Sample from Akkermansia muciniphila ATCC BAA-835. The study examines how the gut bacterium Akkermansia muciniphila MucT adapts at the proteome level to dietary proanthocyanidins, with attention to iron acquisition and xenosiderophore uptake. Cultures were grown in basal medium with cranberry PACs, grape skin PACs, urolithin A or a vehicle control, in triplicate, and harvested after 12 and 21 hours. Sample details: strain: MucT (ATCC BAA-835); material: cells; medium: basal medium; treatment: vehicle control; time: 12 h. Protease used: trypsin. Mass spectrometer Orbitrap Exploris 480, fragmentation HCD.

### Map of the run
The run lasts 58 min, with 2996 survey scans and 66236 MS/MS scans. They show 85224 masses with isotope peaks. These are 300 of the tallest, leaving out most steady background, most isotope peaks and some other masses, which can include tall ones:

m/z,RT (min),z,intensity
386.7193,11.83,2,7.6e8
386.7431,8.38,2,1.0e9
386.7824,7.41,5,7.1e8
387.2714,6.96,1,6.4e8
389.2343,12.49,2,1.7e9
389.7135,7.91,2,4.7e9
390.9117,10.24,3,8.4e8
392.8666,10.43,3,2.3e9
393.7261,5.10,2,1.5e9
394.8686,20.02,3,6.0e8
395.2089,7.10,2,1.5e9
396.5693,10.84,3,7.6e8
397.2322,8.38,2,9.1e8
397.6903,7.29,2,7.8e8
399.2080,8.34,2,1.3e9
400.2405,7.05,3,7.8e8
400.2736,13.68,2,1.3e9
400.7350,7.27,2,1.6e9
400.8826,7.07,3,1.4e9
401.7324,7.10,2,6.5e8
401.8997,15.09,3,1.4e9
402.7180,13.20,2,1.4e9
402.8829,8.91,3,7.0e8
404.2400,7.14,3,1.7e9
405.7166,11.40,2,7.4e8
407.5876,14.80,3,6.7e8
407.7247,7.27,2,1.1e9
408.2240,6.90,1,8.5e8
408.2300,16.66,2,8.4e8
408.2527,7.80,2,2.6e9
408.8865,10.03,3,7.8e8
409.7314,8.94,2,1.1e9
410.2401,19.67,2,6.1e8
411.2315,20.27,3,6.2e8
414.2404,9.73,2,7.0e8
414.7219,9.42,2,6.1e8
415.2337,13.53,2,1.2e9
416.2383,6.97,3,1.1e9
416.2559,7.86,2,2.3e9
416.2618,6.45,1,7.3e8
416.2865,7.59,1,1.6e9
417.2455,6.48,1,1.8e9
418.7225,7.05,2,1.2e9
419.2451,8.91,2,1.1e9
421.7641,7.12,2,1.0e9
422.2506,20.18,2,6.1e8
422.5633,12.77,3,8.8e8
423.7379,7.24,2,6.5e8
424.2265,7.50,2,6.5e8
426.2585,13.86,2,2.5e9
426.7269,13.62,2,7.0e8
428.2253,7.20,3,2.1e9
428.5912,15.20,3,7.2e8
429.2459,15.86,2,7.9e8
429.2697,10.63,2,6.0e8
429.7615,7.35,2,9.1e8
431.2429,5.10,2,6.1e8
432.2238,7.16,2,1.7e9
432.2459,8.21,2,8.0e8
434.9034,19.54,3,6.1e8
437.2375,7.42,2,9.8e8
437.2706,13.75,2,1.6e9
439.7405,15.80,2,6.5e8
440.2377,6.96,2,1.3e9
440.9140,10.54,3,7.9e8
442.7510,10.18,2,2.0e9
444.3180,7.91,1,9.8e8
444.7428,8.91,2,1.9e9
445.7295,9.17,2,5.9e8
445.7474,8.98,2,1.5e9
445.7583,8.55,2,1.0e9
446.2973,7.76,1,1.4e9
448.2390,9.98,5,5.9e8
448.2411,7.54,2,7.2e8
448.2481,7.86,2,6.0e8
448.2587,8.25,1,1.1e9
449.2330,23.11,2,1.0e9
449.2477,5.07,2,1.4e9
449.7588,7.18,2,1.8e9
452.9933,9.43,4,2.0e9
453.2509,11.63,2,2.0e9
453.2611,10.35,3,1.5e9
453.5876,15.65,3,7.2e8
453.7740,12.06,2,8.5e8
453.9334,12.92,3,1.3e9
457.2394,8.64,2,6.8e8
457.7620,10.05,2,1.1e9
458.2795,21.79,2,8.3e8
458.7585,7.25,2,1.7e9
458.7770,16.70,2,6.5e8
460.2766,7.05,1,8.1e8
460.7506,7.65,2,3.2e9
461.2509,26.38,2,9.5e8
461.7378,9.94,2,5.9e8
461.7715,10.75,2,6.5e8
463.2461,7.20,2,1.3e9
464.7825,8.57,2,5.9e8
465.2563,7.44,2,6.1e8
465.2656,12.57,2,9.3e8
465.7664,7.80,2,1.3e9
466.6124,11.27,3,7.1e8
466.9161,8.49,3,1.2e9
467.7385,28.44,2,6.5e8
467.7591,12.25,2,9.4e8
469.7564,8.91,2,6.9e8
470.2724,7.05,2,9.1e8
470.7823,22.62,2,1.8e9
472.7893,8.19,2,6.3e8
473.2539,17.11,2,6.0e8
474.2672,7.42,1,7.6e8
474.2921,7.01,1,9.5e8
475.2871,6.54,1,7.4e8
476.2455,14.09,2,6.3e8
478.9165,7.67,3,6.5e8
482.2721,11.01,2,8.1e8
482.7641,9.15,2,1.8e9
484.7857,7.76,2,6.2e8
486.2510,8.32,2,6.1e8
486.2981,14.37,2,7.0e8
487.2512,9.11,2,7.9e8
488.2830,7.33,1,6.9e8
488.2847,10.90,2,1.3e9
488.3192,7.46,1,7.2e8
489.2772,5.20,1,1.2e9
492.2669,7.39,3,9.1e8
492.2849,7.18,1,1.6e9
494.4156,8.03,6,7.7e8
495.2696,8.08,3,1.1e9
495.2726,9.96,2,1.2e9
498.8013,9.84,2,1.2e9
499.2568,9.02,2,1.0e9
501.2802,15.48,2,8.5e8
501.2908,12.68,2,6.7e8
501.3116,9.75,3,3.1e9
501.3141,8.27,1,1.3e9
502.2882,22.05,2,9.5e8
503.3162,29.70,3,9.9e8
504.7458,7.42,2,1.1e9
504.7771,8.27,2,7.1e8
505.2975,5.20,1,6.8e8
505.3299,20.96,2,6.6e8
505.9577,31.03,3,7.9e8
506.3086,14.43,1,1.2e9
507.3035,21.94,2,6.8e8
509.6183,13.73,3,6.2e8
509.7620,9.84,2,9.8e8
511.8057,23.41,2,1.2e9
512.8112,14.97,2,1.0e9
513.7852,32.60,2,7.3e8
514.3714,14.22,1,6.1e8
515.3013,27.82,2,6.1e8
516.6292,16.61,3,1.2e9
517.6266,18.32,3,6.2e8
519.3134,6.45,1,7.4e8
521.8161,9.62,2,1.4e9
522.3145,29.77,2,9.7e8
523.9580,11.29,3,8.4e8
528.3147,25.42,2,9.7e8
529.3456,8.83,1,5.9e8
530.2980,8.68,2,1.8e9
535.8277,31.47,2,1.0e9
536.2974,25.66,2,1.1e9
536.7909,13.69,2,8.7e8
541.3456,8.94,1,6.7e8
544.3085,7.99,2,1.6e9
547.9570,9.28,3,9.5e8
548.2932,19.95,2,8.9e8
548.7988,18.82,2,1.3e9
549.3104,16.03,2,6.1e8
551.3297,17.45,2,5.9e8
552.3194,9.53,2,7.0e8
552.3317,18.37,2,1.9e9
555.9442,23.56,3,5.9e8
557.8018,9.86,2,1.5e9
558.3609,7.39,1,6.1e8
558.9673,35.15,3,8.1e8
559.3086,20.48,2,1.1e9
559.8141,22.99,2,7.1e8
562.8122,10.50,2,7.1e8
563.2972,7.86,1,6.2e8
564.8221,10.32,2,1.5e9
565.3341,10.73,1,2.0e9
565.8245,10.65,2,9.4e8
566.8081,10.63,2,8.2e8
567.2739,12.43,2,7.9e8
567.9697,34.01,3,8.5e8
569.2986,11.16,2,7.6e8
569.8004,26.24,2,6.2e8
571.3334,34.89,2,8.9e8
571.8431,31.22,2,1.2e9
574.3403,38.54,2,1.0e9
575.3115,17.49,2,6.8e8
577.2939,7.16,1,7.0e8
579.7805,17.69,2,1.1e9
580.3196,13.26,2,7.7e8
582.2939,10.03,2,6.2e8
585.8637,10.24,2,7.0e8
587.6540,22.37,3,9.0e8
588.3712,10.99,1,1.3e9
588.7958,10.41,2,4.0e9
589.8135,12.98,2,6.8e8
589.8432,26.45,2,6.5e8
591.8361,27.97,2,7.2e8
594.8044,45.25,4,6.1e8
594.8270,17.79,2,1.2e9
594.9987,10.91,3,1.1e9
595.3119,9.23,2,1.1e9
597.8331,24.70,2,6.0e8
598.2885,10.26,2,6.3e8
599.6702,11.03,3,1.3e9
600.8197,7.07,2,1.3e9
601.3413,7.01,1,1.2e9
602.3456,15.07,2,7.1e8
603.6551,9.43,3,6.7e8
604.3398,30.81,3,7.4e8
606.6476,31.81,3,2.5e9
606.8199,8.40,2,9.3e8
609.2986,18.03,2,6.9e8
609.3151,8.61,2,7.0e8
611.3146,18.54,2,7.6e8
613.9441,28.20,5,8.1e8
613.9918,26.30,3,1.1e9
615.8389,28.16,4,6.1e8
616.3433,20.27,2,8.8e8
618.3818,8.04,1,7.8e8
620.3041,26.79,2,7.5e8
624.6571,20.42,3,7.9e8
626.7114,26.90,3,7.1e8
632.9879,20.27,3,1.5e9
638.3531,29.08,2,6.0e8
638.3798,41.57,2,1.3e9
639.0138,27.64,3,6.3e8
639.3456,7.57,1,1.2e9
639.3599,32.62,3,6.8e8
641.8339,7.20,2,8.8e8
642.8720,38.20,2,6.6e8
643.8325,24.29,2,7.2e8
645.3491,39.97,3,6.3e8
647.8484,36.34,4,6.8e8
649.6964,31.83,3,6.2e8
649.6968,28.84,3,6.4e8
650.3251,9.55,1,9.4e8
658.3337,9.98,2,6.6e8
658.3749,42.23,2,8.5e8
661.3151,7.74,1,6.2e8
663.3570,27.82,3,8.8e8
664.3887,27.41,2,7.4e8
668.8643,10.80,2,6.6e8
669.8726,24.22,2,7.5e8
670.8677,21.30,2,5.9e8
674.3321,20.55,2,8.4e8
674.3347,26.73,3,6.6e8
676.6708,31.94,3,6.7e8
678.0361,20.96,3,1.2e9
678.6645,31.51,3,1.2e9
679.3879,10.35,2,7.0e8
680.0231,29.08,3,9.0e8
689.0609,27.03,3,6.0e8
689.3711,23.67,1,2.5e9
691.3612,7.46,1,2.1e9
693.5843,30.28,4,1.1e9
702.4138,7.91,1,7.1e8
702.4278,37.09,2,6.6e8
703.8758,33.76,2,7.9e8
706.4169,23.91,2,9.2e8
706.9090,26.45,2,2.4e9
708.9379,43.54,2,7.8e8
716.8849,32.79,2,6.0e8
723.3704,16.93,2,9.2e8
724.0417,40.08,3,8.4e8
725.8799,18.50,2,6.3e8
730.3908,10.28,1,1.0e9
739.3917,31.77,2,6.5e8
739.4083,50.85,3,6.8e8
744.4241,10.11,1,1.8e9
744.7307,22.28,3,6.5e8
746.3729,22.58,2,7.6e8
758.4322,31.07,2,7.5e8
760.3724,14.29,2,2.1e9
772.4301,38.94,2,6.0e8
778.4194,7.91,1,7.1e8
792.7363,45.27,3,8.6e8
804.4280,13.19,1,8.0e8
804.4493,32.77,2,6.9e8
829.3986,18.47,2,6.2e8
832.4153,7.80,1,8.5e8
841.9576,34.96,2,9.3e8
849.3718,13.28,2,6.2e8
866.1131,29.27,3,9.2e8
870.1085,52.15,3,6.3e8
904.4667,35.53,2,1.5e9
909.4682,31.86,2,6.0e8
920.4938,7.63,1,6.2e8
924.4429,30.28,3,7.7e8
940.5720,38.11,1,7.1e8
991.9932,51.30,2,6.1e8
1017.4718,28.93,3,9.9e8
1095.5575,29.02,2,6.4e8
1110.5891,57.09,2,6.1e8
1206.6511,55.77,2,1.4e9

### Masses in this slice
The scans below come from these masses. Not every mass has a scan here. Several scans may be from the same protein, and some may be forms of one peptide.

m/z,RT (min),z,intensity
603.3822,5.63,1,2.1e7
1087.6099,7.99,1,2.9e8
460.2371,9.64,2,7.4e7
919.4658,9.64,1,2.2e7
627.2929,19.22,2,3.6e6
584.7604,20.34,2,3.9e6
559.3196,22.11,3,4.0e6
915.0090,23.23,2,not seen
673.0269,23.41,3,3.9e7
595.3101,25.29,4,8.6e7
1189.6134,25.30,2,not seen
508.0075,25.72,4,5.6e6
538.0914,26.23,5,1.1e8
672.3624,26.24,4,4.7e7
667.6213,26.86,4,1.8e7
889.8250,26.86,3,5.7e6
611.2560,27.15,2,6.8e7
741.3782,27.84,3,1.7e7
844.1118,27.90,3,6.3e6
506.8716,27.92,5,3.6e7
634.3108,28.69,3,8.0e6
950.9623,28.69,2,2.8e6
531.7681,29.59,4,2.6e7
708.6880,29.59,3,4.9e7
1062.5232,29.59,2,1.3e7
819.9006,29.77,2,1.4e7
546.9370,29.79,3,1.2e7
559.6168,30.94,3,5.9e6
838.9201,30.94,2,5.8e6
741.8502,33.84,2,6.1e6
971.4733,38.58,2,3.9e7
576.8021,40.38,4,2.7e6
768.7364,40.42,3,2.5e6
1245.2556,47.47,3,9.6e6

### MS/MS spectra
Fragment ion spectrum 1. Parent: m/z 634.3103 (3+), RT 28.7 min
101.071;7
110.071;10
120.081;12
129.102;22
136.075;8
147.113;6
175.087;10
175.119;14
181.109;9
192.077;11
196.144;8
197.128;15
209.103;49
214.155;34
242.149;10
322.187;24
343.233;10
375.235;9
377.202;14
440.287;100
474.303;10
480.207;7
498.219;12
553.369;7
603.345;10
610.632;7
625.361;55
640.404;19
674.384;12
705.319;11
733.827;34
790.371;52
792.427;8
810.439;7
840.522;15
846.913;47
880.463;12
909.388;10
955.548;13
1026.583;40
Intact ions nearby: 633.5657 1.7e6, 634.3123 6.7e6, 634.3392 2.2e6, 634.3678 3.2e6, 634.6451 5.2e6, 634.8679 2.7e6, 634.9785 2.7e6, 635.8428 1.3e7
Proposed peptide: AHLLGYGCFADYATSRR (confidence 0.90)
Fragment annotation: immonium H (110.071); immonium F (120.081); immonium Y (136.075); y_1 (175.119); a_2 (181.109); b_2 (209.103); b_3 (322.187); y_6(2+) (377.202); y_16(3+) (610.632); y_12(2+) (705.319); y_13(2+) (733.827); y_14(2+) (790.371); y_15(2+) (846.913)
Probable co-eluting peptide: QIADSLSIPPVK (2+), giving y_1 (147.113); b_2 (242.149); y_3 (343.233); y_4 (440.287); y_5 (553.369); y_6 (640.404); y_8 (840.522); y_9 (955.548); y_10 (1026.583)

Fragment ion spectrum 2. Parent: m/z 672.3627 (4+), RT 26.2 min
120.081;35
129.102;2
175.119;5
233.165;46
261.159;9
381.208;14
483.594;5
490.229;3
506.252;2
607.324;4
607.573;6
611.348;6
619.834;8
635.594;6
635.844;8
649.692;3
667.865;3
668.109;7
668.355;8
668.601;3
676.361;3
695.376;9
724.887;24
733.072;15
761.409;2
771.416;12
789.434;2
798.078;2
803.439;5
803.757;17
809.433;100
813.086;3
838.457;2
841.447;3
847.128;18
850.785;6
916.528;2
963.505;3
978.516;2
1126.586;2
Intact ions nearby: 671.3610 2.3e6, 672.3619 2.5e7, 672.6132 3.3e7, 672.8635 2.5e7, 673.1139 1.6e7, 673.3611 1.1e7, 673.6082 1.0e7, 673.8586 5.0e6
Proposed peptide: FINDLHDRVKPSFLKDMEAVRR (confidence 0.99)
Fragment annotation: immonium F (120.081); y_1 (175.119); a_2 (233.165); b_2 (261.159); y_6(2+) (381.208); y_12(3+) (483.594); b_4 (490.229); b_8(2+) (506.252); y_20(4+) (607.324); y_20(4+) iso1 (607.573); y_15(3+) (611.348); b_10(2+) (619.834); y_21(4+) (635.594); y_21(4+) iso1 (635.844); y_16(3+) (649.692); prec-18(4+) (667.865); prec-17(4+) (668.109); b_11(2+) (668.355); y_11(2+) (676.361); y_17(3+) (695.376); y_12(2+) (724.887); y_18(3+) (733.072); y_6 (761.409); y_19(3+) (771.416); y_20(3+) (809.433); y_21(3+) (847.128); y_15(2+) (916.528); b_16(2+) (963.505)

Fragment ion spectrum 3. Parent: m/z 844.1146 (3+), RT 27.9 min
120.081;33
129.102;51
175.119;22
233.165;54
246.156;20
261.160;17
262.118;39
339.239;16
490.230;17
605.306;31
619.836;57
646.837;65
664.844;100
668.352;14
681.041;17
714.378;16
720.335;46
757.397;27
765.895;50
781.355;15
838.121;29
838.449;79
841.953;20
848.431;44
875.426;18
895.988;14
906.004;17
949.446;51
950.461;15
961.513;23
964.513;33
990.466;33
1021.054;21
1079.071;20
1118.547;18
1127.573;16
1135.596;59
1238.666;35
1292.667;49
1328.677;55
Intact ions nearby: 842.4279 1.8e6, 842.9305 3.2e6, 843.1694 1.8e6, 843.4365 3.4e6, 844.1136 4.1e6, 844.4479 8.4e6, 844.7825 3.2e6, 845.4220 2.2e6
Against scan 2, this peptide measures about 156.10 Da lighter. The peaks in common include scan 2's b_2, b_4, b_10(2+) and y_1. Shifted by that mass, divided by the ion's charge: scan 2's y_6 to 605.306 (y_5 here), y_12(2+) to 646.837 (y_11(2+) here), y_20(3+) to 757.397 (y_19(3+) here).
Proposed peptide: FINDLHDRVKPSFLKDMEAVR (confidence 0.99)
Fragment annotation: immonium F (120.081); y_1 (175.119); a_2 (233.165); b_2 (261.160); b_4 (490.230); y_5 (605.306); b_10(2+) (619.836); y_11(2+) (646.837); y_6 (720.335); y_19(3+) (757.397); b_14(2+) (841.953); y_7 (848.431); y_15(2+) (895.988); b_15(2+) (906.004); y_8 (961.513); y_16(2+) (964.513); y_17(2+) (1021.054); y_19(2+) (1135.596); b_10 (1238.666); y_11 (1292.667)

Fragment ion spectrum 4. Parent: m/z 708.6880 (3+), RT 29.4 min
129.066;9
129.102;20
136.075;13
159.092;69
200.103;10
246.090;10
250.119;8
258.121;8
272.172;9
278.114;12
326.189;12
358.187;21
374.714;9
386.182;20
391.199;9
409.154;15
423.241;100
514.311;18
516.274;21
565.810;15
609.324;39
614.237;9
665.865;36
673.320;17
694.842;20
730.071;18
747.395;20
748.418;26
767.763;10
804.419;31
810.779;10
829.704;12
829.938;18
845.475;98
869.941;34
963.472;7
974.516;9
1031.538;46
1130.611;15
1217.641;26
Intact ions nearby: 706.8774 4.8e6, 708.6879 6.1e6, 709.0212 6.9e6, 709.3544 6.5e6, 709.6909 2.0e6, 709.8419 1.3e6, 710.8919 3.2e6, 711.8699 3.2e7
Proposed peptide: AGAWMNYLSVGEPPHGGKPR (confidence 0.99)
Fragment annotation: b_2 (129.066); immonium Y (136.075); immonium W (159.092); b_3 (200.103); int MN (246.090); int NY-28 (250.119); y_2 (272.172); int NY (278.114); y_6(2+) (326.189); a_4 (358.187); y_7(2+) (374.714); b_4 (386.182); int NYL (391.199); int MNY (409.154); y_8(2+) (423.241); y_5 (514.311); y_10(2+) (516.274); y_11(2+) (565.810); y_12(2+) (609.324); b_6-17 (614.237); y_13(2+) (665.865); y_14(2+) (747.395); y_7 (748.418); y_15(2+) (804.419); y_8 (845.475); y_16(2+) (869.941); y_9 (974.516); y_10 (1031.538); y_11 (1130.611); y_12 (1217.641)

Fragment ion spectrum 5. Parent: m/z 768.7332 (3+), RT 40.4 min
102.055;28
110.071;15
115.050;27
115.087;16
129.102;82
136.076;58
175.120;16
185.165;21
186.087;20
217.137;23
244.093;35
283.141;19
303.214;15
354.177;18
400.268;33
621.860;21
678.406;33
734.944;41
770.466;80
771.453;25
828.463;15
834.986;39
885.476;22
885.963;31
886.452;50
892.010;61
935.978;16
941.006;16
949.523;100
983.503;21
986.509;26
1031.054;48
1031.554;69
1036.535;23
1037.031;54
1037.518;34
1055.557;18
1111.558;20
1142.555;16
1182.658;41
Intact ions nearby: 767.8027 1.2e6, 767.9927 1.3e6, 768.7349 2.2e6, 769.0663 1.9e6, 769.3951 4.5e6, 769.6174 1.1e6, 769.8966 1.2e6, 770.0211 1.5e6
Proposed peptide: GGEYDNEALIAEILELRDRK (confidence 0.99)
Fragment annotation: immonium E (102.055); b_2 (115.050); y_1-18 (129.102); immonium Y (136.076); b_3 (244.093); y_2 (303.214); y_10(2+) (621.860); y_11(2+) (678.406); y_12(2+) (734.944); y_13(2+) (770.466); y_14(2+) (834.986); y_15(2+) (892.010); y_16-17(2+) (941.006); y_16(2+) (949.523); y_17(2+) (1031.054); y_17(2+) iso1 (1031.554)

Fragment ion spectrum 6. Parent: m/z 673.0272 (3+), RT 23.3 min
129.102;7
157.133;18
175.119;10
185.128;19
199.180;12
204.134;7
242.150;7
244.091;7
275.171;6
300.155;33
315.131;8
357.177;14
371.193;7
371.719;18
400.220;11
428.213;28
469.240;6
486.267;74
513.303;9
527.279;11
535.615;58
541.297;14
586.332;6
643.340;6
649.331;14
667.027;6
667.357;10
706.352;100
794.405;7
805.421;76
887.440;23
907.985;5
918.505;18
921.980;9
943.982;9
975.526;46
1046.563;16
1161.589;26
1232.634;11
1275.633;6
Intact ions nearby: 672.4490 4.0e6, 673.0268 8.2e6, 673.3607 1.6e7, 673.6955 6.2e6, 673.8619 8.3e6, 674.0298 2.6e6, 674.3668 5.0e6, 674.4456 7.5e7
Proposed peptide: ILADYRVPMTDRGPSVAR (confidence 0.60)
Fragment annotation: y_1 (175.119); a_2 (199.180); y_7(2+) (371.719); y_6 (586.332); y_12(2+) (643.340); prec-18(3+) (667.027); prec-17(3+) (667.357); y_14-17(2+) (794.405); y_16-17(2+) (887.440); b_17(2+) (921.980); y_17-17(2+) (943.982); b_11 (1275.633)
Probable co-eluting peptide: IADAGLVGYPNAGK (2+), giving b_2 (185.128); y_2 (204.134); y_3 (275.171); b_3 (300.155); b_4 (371.193); b_5 (428.213); y_5 (486.267); b_6 (541.297); y_6 (649.331); y_7 (706.352); y_8 (805.421); y_9 (918.505); y_10 (975.526); y_11 (1046.563); y_12 (1161.589); y_13 (1232.634)

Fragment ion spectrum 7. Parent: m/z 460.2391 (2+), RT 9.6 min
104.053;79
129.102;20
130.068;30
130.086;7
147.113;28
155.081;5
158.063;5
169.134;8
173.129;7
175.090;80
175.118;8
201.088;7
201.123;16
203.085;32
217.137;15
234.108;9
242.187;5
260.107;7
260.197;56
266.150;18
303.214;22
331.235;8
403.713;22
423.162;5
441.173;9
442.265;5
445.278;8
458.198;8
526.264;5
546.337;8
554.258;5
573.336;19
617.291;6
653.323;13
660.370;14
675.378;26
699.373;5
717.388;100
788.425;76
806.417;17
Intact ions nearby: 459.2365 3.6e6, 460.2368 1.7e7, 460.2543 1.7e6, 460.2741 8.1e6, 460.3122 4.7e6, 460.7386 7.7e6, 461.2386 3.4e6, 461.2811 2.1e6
Proposed peptide: MAGSGANALK (confidence 0.99)
Fragment annotation: immonium M (104.053); y_1-18 (129.102); y_1-17 (130.086); y_1 (147.113); a_2 (175.090); b_2 (203.085); y_2-18 (242.187); b_3 (260.107); y_2 (260.197); y_3 (331.235); y_4 (445.278); y_6 (573.336); y_7 (660.370); y_8-18 (699.373); y_8 (717.388); y_9 (788.425)

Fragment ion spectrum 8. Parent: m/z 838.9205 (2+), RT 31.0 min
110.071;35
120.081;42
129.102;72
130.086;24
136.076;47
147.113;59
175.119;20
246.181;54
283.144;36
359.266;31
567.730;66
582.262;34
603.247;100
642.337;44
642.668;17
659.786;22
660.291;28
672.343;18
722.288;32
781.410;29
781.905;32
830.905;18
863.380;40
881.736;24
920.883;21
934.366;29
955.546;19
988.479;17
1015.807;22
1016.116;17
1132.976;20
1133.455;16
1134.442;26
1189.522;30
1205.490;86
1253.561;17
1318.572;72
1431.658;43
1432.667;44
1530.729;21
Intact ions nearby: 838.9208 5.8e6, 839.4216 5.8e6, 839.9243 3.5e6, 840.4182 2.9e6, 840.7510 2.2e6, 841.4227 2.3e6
Proposed peptide: DFMGRDPDAEALLVK (confidence 0.99)
Fragment annotation: immonium F (120.081); y_1-18 (129.102); y_1-17 (130.086); y_1 (147.113); y_2 (246.181); y_3 (359.266); b_10(2+) (567.730); b_11(2+) (603.247); b_12(2+) (659.786); b_12(2+) iso1 (660.291); b_6 (722.288); y_14(2+) (781.410); y_14(2+) iso1 (781.905); b_8 (934.366); y_9 (955.546); b_10 (1134.442); b_11 (1205.490); b_12 (1318.572); b_13 (1431.658); b_13 iso1 (1432.667); b_14 (1530.729)

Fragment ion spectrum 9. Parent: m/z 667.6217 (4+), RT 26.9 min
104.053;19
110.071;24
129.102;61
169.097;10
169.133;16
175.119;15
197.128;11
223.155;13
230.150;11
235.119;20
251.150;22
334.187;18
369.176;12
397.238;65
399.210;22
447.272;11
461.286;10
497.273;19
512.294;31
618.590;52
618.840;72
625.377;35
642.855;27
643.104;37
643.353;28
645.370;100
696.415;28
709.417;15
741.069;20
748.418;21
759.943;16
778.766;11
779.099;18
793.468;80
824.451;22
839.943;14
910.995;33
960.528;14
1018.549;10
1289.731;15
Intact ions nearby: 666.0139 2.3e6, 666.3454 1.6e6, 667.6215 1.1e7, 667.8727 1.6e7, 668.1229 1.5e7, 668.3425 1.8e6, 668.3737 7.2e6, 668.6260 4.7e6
Proposed peptide: VPHLGLMVGNMTKPVGDKPALLSHR (confidence 0.99)
Fragment annotation: immonium M (104.053); immonium H (110.071); int PA (169.097); a_2 (169.133); y_1 (175.119); b_2 (197.128); int HL-28 (223.155); int TK (230.150); int PH (235.119); int HL (251.150); b_3 (334.187); int PVGD (369.176); y_7(2+) (397.238); y_3 (399.210); b_4 (447.272); y_8(2+) (461.286); int PVGDK (497.273); y_4 (512.294); y_23(4+) (618.590); y_23(4+) iso1 (618.840); y_5 (625.377); y_24(4+) (642.855); y_24(4+) iso1 (643.104); y_24(4+) iso2 (643.353); y_12(2+) (645.370); y_6 (696.415); y_13(2+) (709.417); y_21(3+) (741.069); b_7 (748.418); y_14(2+) (759.943); y_22(3+) (778.766); y_22(3+) iso1 (779.099); y_7 (793.468); y_23(3+) (824.451); y_17(2+) (910.995); y_18(2+) (960.528); b_10 (1018.549); y_12 (1289.731)

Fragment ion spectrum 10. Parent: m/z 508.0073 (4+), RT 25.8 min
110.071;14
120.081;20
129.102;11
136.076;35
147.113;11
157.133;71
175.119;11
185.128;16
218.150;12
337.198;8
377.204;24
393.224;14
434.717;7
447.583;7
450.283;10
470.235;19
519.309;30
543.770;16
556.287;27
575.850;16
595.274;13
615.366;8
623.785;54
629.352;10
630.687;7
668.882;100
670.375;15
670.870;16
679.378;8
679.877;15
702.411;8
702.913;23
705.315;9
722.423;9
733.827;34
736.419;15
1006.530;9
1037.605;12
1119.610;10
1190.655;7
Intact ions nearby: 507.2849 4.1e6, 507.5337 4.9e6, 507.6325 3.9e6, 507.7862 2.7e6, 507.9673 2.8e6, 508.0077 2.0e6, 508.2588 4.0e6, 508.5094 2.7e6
Compared with scan 1, this peptide measures about 128.09 Da heavier. The peaks in common include scan 1's y_1, y_6(2+), y_12(2+) and y_13(2+). Moved by the same mass: that scan's b_2 to 337.198 (b_3 here), b_3 to 450.283 (b_4 here).
Proposed peptide: KAHLLGYGCFADYATSRR (confidence 0.99)
Fragment annotation: immonium H (110.071); immonium F (120.081); immonium Y (136.076); y_1 (175.119); b_3 (337.198); y_6(2+) (377.204); y_7(2+) (434.717); b_4 (450.283); y_8(2+) (470.235); y_9(2+) (543.770); y_10(2+) (595.274); y_11(2+) (623.785); y_12(2+) (705.315); y_13(2+) (733.827)

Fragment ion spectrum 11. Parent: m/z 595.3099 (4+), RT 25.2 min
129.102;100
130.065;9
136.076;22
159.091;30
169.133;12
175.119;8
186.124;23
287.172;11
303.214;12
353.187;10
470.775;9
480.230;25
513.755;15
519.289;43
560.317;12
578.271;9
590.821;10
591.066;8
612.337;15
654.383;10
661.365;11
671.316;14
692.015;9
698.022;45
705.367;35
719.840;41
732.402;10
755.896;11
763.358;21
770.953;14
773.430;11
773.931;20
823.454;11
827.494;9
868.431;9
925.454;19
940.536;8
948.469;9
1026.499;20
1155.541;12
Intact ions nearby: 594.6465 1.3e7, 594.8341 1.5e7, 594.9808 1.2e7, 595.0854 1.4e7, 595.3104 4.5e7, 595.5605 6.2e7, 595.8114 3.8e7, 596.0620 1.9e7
Proposed peptide: TGKPVEKLSPWETGYWSEKR (confidence 0.99)
Fragment annotation: immonium Y (136.076); immonium W (159.091); y_1 (175.119); int GK (186.124); b_3 (287.172); y_2 (303.214); y_5(2+) (353.187); b_9(2+) (470.775); y_11(3+) (480.230); y_8(2+) (513.755); y_4 (519.289); y_9(2+) (578.271); b_6 (612.337); int PVEKLS (654.383); y_10(2+) (671.316); y_17(3+) (698.022); y_5 (705.367); y_11(2+) (719.840); b_14(2+) (755.896); y_12(2+) (763.358); y_6 (868.431); y_7 (925.454); b_9 (940.536); y_15(2+) (948.469); y_8 (1026.499); y_9 (1155.541)

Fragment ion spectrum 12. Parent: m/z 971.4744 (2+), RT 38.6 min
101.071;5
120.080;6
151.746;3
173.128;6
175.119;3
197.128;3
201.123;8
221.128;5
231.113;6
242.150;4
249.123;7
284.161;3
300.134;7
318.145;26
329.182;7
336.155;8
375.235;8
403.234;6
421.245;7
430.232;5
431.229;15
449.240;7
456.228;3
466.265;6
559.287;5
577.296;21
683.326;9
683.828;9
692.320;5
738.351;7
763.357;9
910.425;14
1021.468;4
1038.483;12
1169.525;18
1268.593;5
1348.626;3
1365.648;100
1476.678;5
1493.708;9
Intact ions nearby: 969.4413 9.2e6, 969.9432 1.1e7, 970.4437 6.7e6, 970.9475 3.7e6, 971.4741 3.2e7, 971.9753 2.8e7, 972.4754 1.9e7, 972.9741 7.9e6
Proposed peptide: FTSLQPVMQFADSDSLR (confidence 0.99)
Fragment annotation: immonium Q (101.071); immonium F (120.080); int SL-28 (173.128); y_1 (175.119); int PV (197.128); int SL (201.123); a_2 (221.128); b_2-18 (231.113); int LQ (242.150); b_2 (249.123); b_3-18 (318.145); int SLQ (329.182); b_3 (336.155); y_3 (375.235); a_4 (421.245); int TSLQ (430.232); b_4-18 (431.229); b_4 (449.240); int QPVM (456.228); b_5-18 (559.287); b_5 (577.296); y_12(2+) (683.326); y_12(2+) iso1 (683.828); y_6 (692.320); y_13-18(2+) (738.351); y_7 (763.357); y_8 (910.425); y_9 (1038.483); y_10 (1169.525); y_11 (1268.593); b_12-17 (1348.626); b_12 (1365.648); y_13-17 (1476.678); y_13 (1493.708)

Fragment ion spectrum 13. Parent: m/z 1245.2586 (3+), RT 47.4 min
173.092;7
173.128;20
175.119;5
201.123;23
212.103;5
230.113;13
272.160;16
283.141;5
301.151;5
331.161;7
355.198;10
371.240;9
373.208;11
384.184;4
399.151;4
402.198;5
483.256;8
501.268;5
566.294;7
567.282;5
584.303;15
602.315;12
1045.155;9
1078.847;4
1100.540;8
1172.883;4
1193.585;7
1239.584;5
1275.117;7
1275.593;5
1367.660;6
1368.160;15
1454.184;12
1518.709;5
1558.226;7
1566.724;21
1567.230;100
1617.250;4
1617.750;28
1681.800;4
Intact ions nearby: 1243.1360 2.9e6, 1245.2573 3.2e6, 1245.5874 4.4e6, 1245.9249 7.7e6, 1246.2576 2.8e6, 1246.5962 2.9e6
Proposed peptide: none found

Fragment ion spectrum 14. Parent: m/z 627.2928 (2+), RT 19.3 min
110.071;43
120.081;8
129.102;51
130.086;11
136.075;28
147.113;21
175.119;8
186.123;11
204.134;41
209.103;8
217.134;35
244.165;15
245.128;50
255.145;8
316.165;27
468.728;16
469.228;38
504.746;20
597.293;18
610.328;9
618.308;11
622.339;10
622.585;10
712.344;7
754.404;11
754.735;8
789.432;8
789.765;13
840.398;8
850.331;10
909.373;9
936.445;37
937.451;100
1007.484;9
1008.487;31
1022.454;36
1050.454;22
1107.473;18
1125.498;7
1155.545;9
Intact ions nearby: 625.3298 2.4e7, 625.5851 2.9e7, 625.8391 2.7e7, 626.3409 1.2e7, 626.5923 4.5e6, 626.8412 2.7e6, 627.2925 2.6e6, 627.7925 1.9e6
Proposed peptide: RMWEGSCSIGK (confidence 0.90)
Fragment annotation: y_1-18 (129.102); y_1-17 (130.086); y_1 (147.113); y_2-18 (186.123); y_2 (204.134); y_5-18(2+) (245.128); b_7 (850.331); a_9 (1022.454); b_9 (1050.454); b_10 (1107.473)

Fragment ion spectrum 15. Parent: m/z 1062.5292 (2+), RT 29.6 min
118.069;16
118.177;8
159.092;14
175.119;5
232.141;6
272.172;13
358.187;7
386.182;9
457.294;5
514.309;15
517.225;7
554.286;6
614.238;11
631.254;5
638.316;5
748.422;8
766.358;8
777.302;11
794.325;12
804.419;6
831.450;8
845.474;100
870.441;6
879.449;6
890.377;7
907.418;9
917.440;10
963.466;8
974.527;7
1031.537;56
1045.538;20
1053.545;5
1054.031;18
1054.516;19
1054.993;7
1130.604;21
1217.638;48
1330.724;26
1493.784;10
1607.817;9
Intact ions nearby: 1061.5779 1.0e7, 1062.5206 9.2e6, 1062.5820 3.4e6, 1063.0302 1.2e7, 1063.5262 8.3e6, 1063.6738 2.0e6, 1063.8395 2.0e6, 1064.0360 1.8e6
The same neutral mass as scan 4, in a different charge state and at about the same time. Shared peaks include that scan's y_5, y_7, y_8, y_9, y_10, y_11, y_12 and y_15(2+).
Proposed peptide: AGAWMNYLSVGEPPHGGKPR (confidence 0.99)
Fragment annotation: immonium W (159.092); y_1 (175.119); y_2 (272.172); a_4 (358.187); b_4 (386.182); y_4 (457.294); y_5 (514.309); b_5 (517.225); b_6-17 (614.238); y_7 (748.422); b_7-17 (777.302); b_7 (794.325); y_15(2+) (804.419); y_8 (845.474); b_8-17 (890.377); b_8 (907.418); y_9 (974.527); y_10 (1031.537); y_11 (1130.604); y_12 (1217.638); y_13 (1330.724); y_14 (1493.784); y_15 (1607.817)

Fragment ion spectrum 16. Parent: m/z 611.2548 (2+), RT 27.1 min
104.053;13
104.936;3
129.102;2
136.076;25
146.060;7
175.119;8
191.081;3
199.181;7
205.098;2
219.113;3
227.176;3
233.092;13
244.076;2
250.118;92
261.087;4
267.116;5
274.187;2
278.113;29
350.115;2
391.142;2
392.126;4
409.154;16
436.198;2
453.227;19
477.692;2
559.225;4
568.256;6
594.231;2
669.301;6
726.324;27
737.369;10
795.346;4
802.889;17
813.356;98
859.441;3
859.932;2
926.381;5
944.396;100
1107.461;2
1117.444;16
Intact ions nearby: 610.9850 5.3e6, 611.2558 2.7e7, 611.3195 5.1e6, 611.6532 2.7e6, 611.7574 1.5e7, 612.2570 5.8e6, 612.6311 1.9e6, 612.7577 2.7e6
Proposed peptide: NYMSGTDFMR (confidence 0.99)
Fragment annotation: immonium M (104.053); immonium Y (136.076); y_1 (175.119); a_2 (250.118); b_2-17 (261.087); b_2 (278.113); b_3-18 (391.142); b_3-17 (392.126); b_3 (409.154); y_3-17 (436.198); y_3 (453.227); y_4 (568.256); y_5 (669.301); y_6 (726.324); y_7-18 (795.346); y_7 (813.356); y_8-18 (926.381); y_8 (944.396); y_9 (1107.461)

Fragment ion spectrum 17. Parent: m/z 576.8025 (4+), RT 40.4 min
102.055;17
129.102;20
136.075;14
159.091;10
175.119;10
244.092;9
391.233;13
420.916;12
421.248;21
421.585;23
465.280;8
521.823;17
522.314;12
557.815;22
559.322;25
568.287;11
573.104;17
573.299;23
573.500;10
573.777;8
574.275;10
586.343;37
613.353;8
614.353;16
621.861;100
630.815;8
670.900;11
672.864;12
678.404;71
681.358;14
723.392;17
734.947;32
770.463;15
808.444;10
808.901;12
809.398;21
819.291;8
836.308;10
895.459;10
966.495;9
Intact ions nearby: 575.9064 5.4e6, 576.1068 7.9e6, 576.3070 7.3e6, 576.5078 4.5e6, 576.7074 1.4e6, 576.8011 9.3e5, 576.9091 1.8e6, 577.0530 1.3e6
Same neutral mass as scan 5, in a different charge state and at about the same time. Shared peaks include that scan's b_3, y_10(2+), y_11(2+), y_12(2+) and y_13(2+).
Proposed peptide: GGEYDNEALIAEILELRDRK (confidence 0.90)
Fragment annotation: immonium E (102.055); y_1-18 (129.102); immonium Y (136.075); b_3 (244.092); y_9(3+) (391.233); y_7(2+) (465.280); y_8(2+) (521.823); y_9(2+) (586.343); y_10-17(2+) (613.353); y_10(2+) (621.861); y_11(2+) (678.404); y_12(2+) (734.947); y_13(2+) (770.463); b_8 (836.308)

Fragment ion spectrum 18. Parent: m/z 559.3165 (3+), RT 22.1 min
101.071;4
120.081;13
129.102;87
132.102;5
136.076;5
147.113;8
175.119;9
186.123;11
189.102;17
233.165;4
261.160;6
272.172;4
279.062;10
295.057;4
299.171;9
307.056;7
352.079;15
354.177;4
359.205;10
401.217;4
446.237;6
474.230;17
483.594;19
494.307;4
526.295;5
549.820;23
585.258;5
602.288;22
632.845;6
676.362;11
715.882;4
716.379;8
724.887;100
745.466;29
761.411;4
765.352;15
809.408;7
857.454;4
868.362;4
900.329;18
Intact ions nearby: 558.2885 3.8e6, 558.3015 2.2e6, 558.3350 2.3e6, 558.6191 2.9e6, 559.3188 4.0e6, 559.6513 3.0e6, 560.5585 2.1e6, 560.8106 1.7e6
Compared with scan 2, this peptide measures about 1010.49 Da lighter. The peaks in common include that scan's y_1, y_6, y_11(2+), y_12(2+) and y_12(3+).
Proposed peptide: VKPSFLKDMEAVRR (confidence 0.90)
Fragment annotation: immonium F (120.081); y_1 (175.119); y_12(3+) (483.594); y_13(3+) (526.295); y_10(2+) (632.845); y_11(2+) (676.362); y_12-18(2+) (715.882); y_12-17(2+) (716.379); y_12(2+) (724.887); y_6 (761.411)

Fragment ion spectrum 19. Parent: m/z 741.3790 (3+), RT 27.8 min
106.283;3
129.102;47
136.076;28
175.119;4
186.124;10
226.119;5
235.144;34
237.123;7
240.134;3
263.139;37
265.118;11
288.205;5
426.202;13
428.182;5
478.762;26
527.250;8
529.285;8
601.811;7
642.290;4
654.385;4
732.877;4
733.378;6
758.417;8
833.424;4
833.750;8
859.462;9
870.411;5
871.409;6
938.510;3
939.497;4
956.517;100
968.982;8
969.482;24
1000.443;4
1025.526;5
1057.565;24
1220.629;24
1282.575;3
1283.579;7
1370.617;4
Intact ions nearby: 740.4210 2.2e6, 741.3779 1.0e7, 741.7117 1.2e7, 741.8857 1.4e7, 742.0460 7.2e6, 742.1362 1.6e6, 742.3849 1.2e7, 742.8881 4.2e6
Proposed peptide: TGKPVEKLSPWETGYWSEK (confidence 0.60)
Fragment annotation: y_1-18 (129.102); immonium Y (136.076); y_7 (870.411); y_10 (1282.575)
Probable co-eluting peptide: VYYTPTGNGLELR (2+), giving y_1 (175.119); b_2 (263.139); y_2 (288.205); b_3 (426.202); b_4 (527.250); y_7 (758.417); y_8 (859.462); y_9 (956.517); y_10 (1057.565); y_11 (1220.629)

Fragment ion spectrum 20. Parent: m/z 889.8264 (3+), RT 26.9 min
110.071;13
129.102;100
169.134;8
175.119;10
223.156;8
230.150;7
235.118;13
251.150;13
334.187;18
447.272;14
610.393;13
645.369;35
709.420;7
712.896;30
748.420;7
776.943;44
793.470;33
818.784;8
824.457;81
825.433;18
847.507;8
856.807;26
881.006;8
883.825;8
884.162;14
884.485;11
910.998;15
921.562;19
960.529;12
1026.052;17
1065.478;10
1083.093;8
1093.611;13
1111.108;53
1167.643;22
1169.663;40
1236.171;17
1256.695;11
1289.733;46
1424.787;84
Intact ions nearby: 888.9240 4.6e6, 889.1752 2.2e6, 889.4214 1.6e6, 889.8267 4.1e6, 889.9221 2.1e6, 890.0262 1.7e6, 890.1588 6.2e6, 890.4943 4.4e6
The same neutral mass as scan 9, in a different charge state and at about the same time. The peaks in common include scan 9's y_1, y_7, y_12, y_12(2+), y_13(2+), y_17(2+), y_18(2+) and y_23(3+).
Proposed peptide: VPHLGLMVGNMTKPVGDKPALLSHR (confidence 0.99)
Fragment annotation: immonium H (110.071); a_2 (169.134); y_1 (175.119); int HL-28 (223.156); int TK (230.150); int PH (235.118); int HL (251.150); b_3 (334.187); b_4 (447.272); y_12(2+) (645.369); y_13(2+) (709.420); b_7 (748.420); y_7 (793.470); y_23(3+) (824.457); y_24(3+) (856.807); prec-18(3+) (883.825); prec-17(3+) (884.162); y_17(2+) (910.998); y_8 (921.562); y_18(2+) (960.529); y_19(2+) (1026.052); y_10 (1093.611); y_21(2+) (1111.108); y_22(2+) (1167.643); y_23(2+) (1236.171); y_12 (1289.733)

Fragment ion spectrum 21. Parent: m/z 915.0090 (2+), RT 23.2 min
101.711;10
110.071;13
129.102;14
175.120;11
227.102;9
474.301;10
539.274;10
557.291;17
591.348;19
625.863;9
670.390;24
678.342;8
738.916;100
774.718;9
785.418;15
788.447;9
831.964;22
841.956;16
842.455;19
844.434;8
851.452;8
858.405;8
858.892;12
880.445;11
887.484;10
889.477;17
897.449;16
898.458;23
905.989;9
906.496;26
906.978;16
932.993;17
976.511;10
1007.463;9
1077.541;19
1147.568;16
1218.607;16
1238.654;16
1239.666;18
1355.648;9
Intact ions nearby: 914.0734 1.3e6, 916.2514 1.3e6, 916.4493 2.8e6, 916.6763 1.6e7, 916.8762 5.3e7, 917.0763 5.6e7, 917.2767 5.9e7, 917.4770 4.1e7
Against scan 3, this peptide measures about 701.32 Da lighter. Recurring here: scan 3's b_10 and b_14(2+). Shifted by that mass, divided by the ion's charge: that scan's y_11 to 591.348 (y_5 here), y_17(2+) to 670.390 (y_11(2+) here).
Proposed peptide: FINDLHDRVKPSFLK (confidence 0.90)
Fragment annotation: immonium H (110.071); y_1-18 (129.102); y_5 (591.348); y_11(2+) (670.390); b_13(2+) (785.418); b_14(2+) (841.956); b_14(2+) iso1 (842.455); prec-18(2+) (905.989); prec-17(2+) (906.496); b_10 (1238.654); b_10 iso1 (1239.666)

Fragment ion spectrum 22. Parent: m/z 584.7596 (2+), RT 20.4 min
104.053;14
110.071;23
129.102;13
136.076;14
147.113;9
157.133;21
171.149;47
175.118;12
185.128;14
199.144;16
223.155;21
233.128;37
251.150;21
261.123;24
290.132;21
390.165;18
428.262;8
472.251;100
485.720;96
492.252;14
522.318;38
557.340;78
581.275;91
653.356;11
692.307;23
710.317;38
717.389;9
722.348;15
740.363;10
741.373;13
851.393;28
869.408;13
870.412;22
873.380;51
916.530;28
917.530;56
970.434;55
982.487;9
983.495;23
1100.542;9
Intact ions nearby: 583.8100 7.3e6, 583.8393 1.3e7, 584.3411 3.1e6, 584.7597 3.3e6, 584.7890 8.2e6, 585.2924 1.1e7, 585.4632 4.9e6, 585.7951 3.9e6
Proposed peptide: MWEGSC[Propionamide]SIGK (confidence 0.35)
Fragment annotation: immonium M (104.053); y_1-18 (129.102); y_1 (147.113); a_2 (290.132); y_7 (722.348); y_8 (851.393)

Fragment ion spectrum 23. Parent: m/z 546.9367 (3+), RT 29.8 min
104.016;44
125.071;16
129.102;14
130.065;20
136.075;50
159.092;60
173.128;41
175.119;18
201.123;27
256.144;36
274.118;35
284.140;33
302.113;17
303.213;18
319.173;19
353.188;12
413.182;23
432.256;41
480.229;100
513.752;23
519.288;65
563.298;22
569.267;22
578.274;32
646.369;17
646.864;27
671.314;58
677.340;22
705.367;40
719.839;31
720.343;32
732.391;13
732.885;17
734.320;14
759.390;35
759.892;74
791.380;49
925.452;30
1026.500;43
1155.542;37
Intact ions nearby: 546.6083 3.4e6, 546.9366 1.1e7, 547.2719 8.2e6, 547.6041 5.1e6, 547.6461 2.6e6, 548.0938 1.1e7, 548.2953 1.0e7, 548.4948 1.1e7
Compared with scan 11, this peptide measures about 739.42 Da lighter. The peaks in common include that scan's y_7, y_8, y_8(2+), y_9, y_9(2+), y_10(2+), y_11(2+) and y_11(3+).
Proposed peptide: LSPWETGYWSEKR (confidence 0.99)
Fragment annotation: immonium Y (136.075); immonium W (159.092); a_2 (173.128); y_1 (175.119); b_2 (201.123); int PW-28 (256.144); int WS (274.118); int PW (284.140); y_2 (303.213); y_5(2+) (353.188); int PWE (413.182); y_3 (432.256); y_11(3+) (480.229); y_8(2+) (513.752); y_4 (519.288); y_9-18(2+) (569.267); y_9(2+) (578.274); y_10(2+) (671.314); y_5 (705.367); y_11(2+) (719.839); y_11(2+) iso1 (720.343); y_7 (925.452); y_8 (1026.500); y_9 (1155.542)

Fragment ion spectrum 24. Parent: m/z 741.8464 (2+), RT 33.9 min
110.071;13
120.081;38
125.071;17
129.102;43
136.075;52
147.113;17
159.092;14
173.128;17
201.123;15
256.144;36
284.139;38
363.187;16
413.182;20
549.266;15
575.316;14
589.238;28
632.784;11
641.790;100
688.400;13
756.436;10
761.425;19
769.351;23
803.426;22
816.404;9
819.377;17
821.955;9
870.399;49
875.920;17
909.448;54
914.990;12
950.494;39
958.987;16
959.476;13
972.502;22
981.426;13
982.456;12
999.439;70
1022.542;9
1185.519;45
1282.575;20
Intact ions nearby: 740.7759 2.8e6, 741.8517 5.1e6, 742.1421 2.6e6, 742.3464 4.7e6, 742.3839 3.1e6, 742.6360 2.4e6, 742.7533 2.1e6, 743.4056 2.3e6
Compared with scan 23, the neutral mass is about 156.11 Da lighter. Recurring here: scan 23's b_2. Moved by the same mass: that scan's y_4 to 363.187 (y_3 here), y_5 to 549.266 (y_4 here), y_7 to 769.351 (y_6 here), y_8 to 870.399 (y_7 here), y_9 to 999.439 (y_8 here).
Proposed peptide: LSPWETGYWSEK (confidence 0.99)
Fragment annotation: y_1-18 (129.102); immonium Y (136.075); y_1 (147.113); immonium W (159.092); a_2 (173.128); b_2 (201.123); int PW-28 (256.144); int PW (284.139); y_3 (363.187); int PWE (413.182); y_4 (549.266); y_10-18(2+) (632.784); y_10(2+) (641.790); y_6 (769.351); y_7 (870.399); y_8-18 (981.426); y_8 (999.439); y_9 (1185.519); y_10 (1282.575)

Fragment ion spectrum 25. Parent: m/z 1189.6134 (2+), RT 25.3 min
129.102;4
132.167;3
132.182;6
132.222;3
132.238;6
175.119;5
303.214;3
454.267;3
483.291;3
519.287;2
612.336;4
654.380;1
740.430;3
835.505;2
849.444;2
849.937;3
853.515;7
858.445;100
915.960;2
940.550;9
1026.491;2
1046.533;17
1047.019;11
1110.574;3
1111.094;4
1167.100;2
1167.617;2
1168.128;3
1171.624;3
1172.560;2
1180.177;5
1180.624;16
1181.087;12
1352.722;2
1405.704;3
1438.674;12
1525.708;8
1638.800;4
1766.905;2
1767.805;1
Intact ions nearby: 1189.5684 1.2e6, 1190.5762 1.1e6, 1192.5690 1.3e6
The same neutral mass as scan 11, at another charge and at about the same time. The peaks in common include that scan's b_6, b_9, y_1, y_2, y_4 and y_8.
Proposed peptide: TGKPVEKLSPWETGYWSEKR (confidence 0.99)
Fragment annotation: y_1 (175.119); y_2 (303.214); int KPVE (454.267); b_5 (483.291); y_4 (519.287); b_6 (612.336); int PVEKLS (654.380); b_7 (740.430); b_8-18 (835.505); b_8 (853.515); b_9 (940.550); y_8 (1026.491); y_17(2+) (1046.533); y_18(2+) (1110.574); prec-17(2+) (1181.087); b_12 (1352.722); y_11 (1438.674); y_12 (1525.708); y_13 (1638.800)

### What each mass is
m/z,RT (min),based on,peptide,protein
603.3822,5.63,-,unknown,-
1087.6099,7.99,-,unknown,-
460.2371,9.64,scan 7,MAGSGANALK,oligopeptidase A (B2UPU6)
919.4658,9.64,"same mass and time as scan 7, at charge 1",MAGSGANALK,oligopeptidase A (B2UPU6)
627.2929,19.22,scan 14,RMWEGSCSIGK,oligopeptidase A (B2UPU6)
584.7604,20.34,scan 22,MWEGSC[Propionamide]SIGK (only a guess),"oligopeptidase A (B2UPU6), if the peptide is right"
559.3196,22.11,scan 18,VKPSFLKDMEAVRR,oligopeptidase A (B2UPU6)
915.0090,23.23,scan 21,FINDLHDRVKPSFLK,oligopeptidase A (B2UPU6)
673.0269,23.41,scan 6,ILADYRVPMTDRGPSVAR (uncertain),"oligopeptidase A (B2UPU6), if the peptide is right"
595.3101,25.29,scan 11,TGKPVEKLSPWETGYWSEKR,oligopeptidase A (B2UPU6)
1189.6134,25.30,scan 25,TGKPVEKLSPWETGYWSEKR,oligopeptidase A (B2UPU6)
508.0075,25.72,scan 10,KAHLLGYGCFADYATSRR,oligopeptidase A (B2UPU6)
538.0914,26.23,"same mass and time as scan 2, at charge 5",FINDLHDRVKPSFLKDMEAVRR,oligopeptidase A (B2UPU6)
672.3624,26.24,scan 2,FINDLHDRVKPSFLKDMEAVRR,oligopeptidase A (B2UPU6)
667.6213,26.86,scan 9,VPHLGLMVGNMTKPVGDKPALLSHR,oligopeptidase A (B2UPU6)
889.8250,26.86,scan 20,VPHLGLMVGNMTKPVGDKPALLSHR,oligopeptidase A (B2UPU6)
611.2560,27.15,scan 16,NYMSGTDFMR,oligopeptidase A (B2UPU6)
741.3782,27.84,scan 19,TGKPVEKLSPWETGYWSEK (uncertain),"oligopeptidase A (B2UPU6), if the peptide is right"
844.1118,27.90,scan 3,FINDLHDRVKPSFLKDMEAVR,oligopeptidase A (B2UPU6)
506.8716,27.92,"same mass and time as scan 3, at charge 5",FINDLHDRVKPSFLKDMEAVR,oligopeptidase A (B2UPU6)
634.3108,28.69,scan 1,AHLLGYGCFADYATSRR,oligopeptidase A (B2UPU6)
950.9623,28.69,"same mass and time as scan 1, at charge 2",AHLLGYGCFADYATSRR,oligopeptidase A (B2UPU6)
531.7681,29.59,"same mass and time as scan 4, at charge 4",AGAWMNYLSVGEPPHGGKPR,oligopeptidase A (B2UPU6)
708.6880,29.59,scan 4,AGAWMNYLSVGEPPHGGKPR,oligopeptidase A (B2UPU6)
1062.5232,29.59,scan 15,AGAWMNYLSVGEPPHGGKPR,oligopeptidase A (B2UPU6)
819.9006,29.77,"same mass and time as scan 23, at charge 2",LSPWETGYWSEKR,oligopeptidase A (B2UPU6)
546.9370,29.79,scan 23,LSPWETGYWSEKR,oligopeptidase A (B2UPU6)
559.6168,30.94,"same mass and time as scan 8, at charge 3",DFMGRDPDAEALLVK,oligopeptidase A (B2UPU6)
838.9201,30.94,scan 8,DFMGRDPDAEALLVK,oligopeptidase A (B2UPU6)
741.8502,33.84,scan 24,LSPWETGYWSEK,oligopeptidase A (B2UPU6)
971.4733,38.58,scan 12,FTSLQPVMQFADSDSLR,oligopeptidase A (B2UPU6)
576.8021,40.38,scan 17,GGEYDNEALIAEILELRDRK,oligopeptidase A (B2UPU6)
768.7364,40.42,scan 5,GGEYDNEALIAEILELRDRK,oligopeptidase A (B2UPU6)
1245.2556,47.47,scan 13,unknown,-

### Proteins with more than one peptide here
- Scans 1, 2, 3, 4, 5, 7, 8, 9, 10, 11, 12, 14, 15, 16, 17, 18, 20, 21, 23, 24 and 25: 17 peptides of oligopeptidase A (Amuc_2167, B2UPU6). These scans cover residues 222-238, 240-319, 325-344, 438-482, 560-569 and 682-696 of its 700 residues. Scans 6, 19 and 22 may belong here too.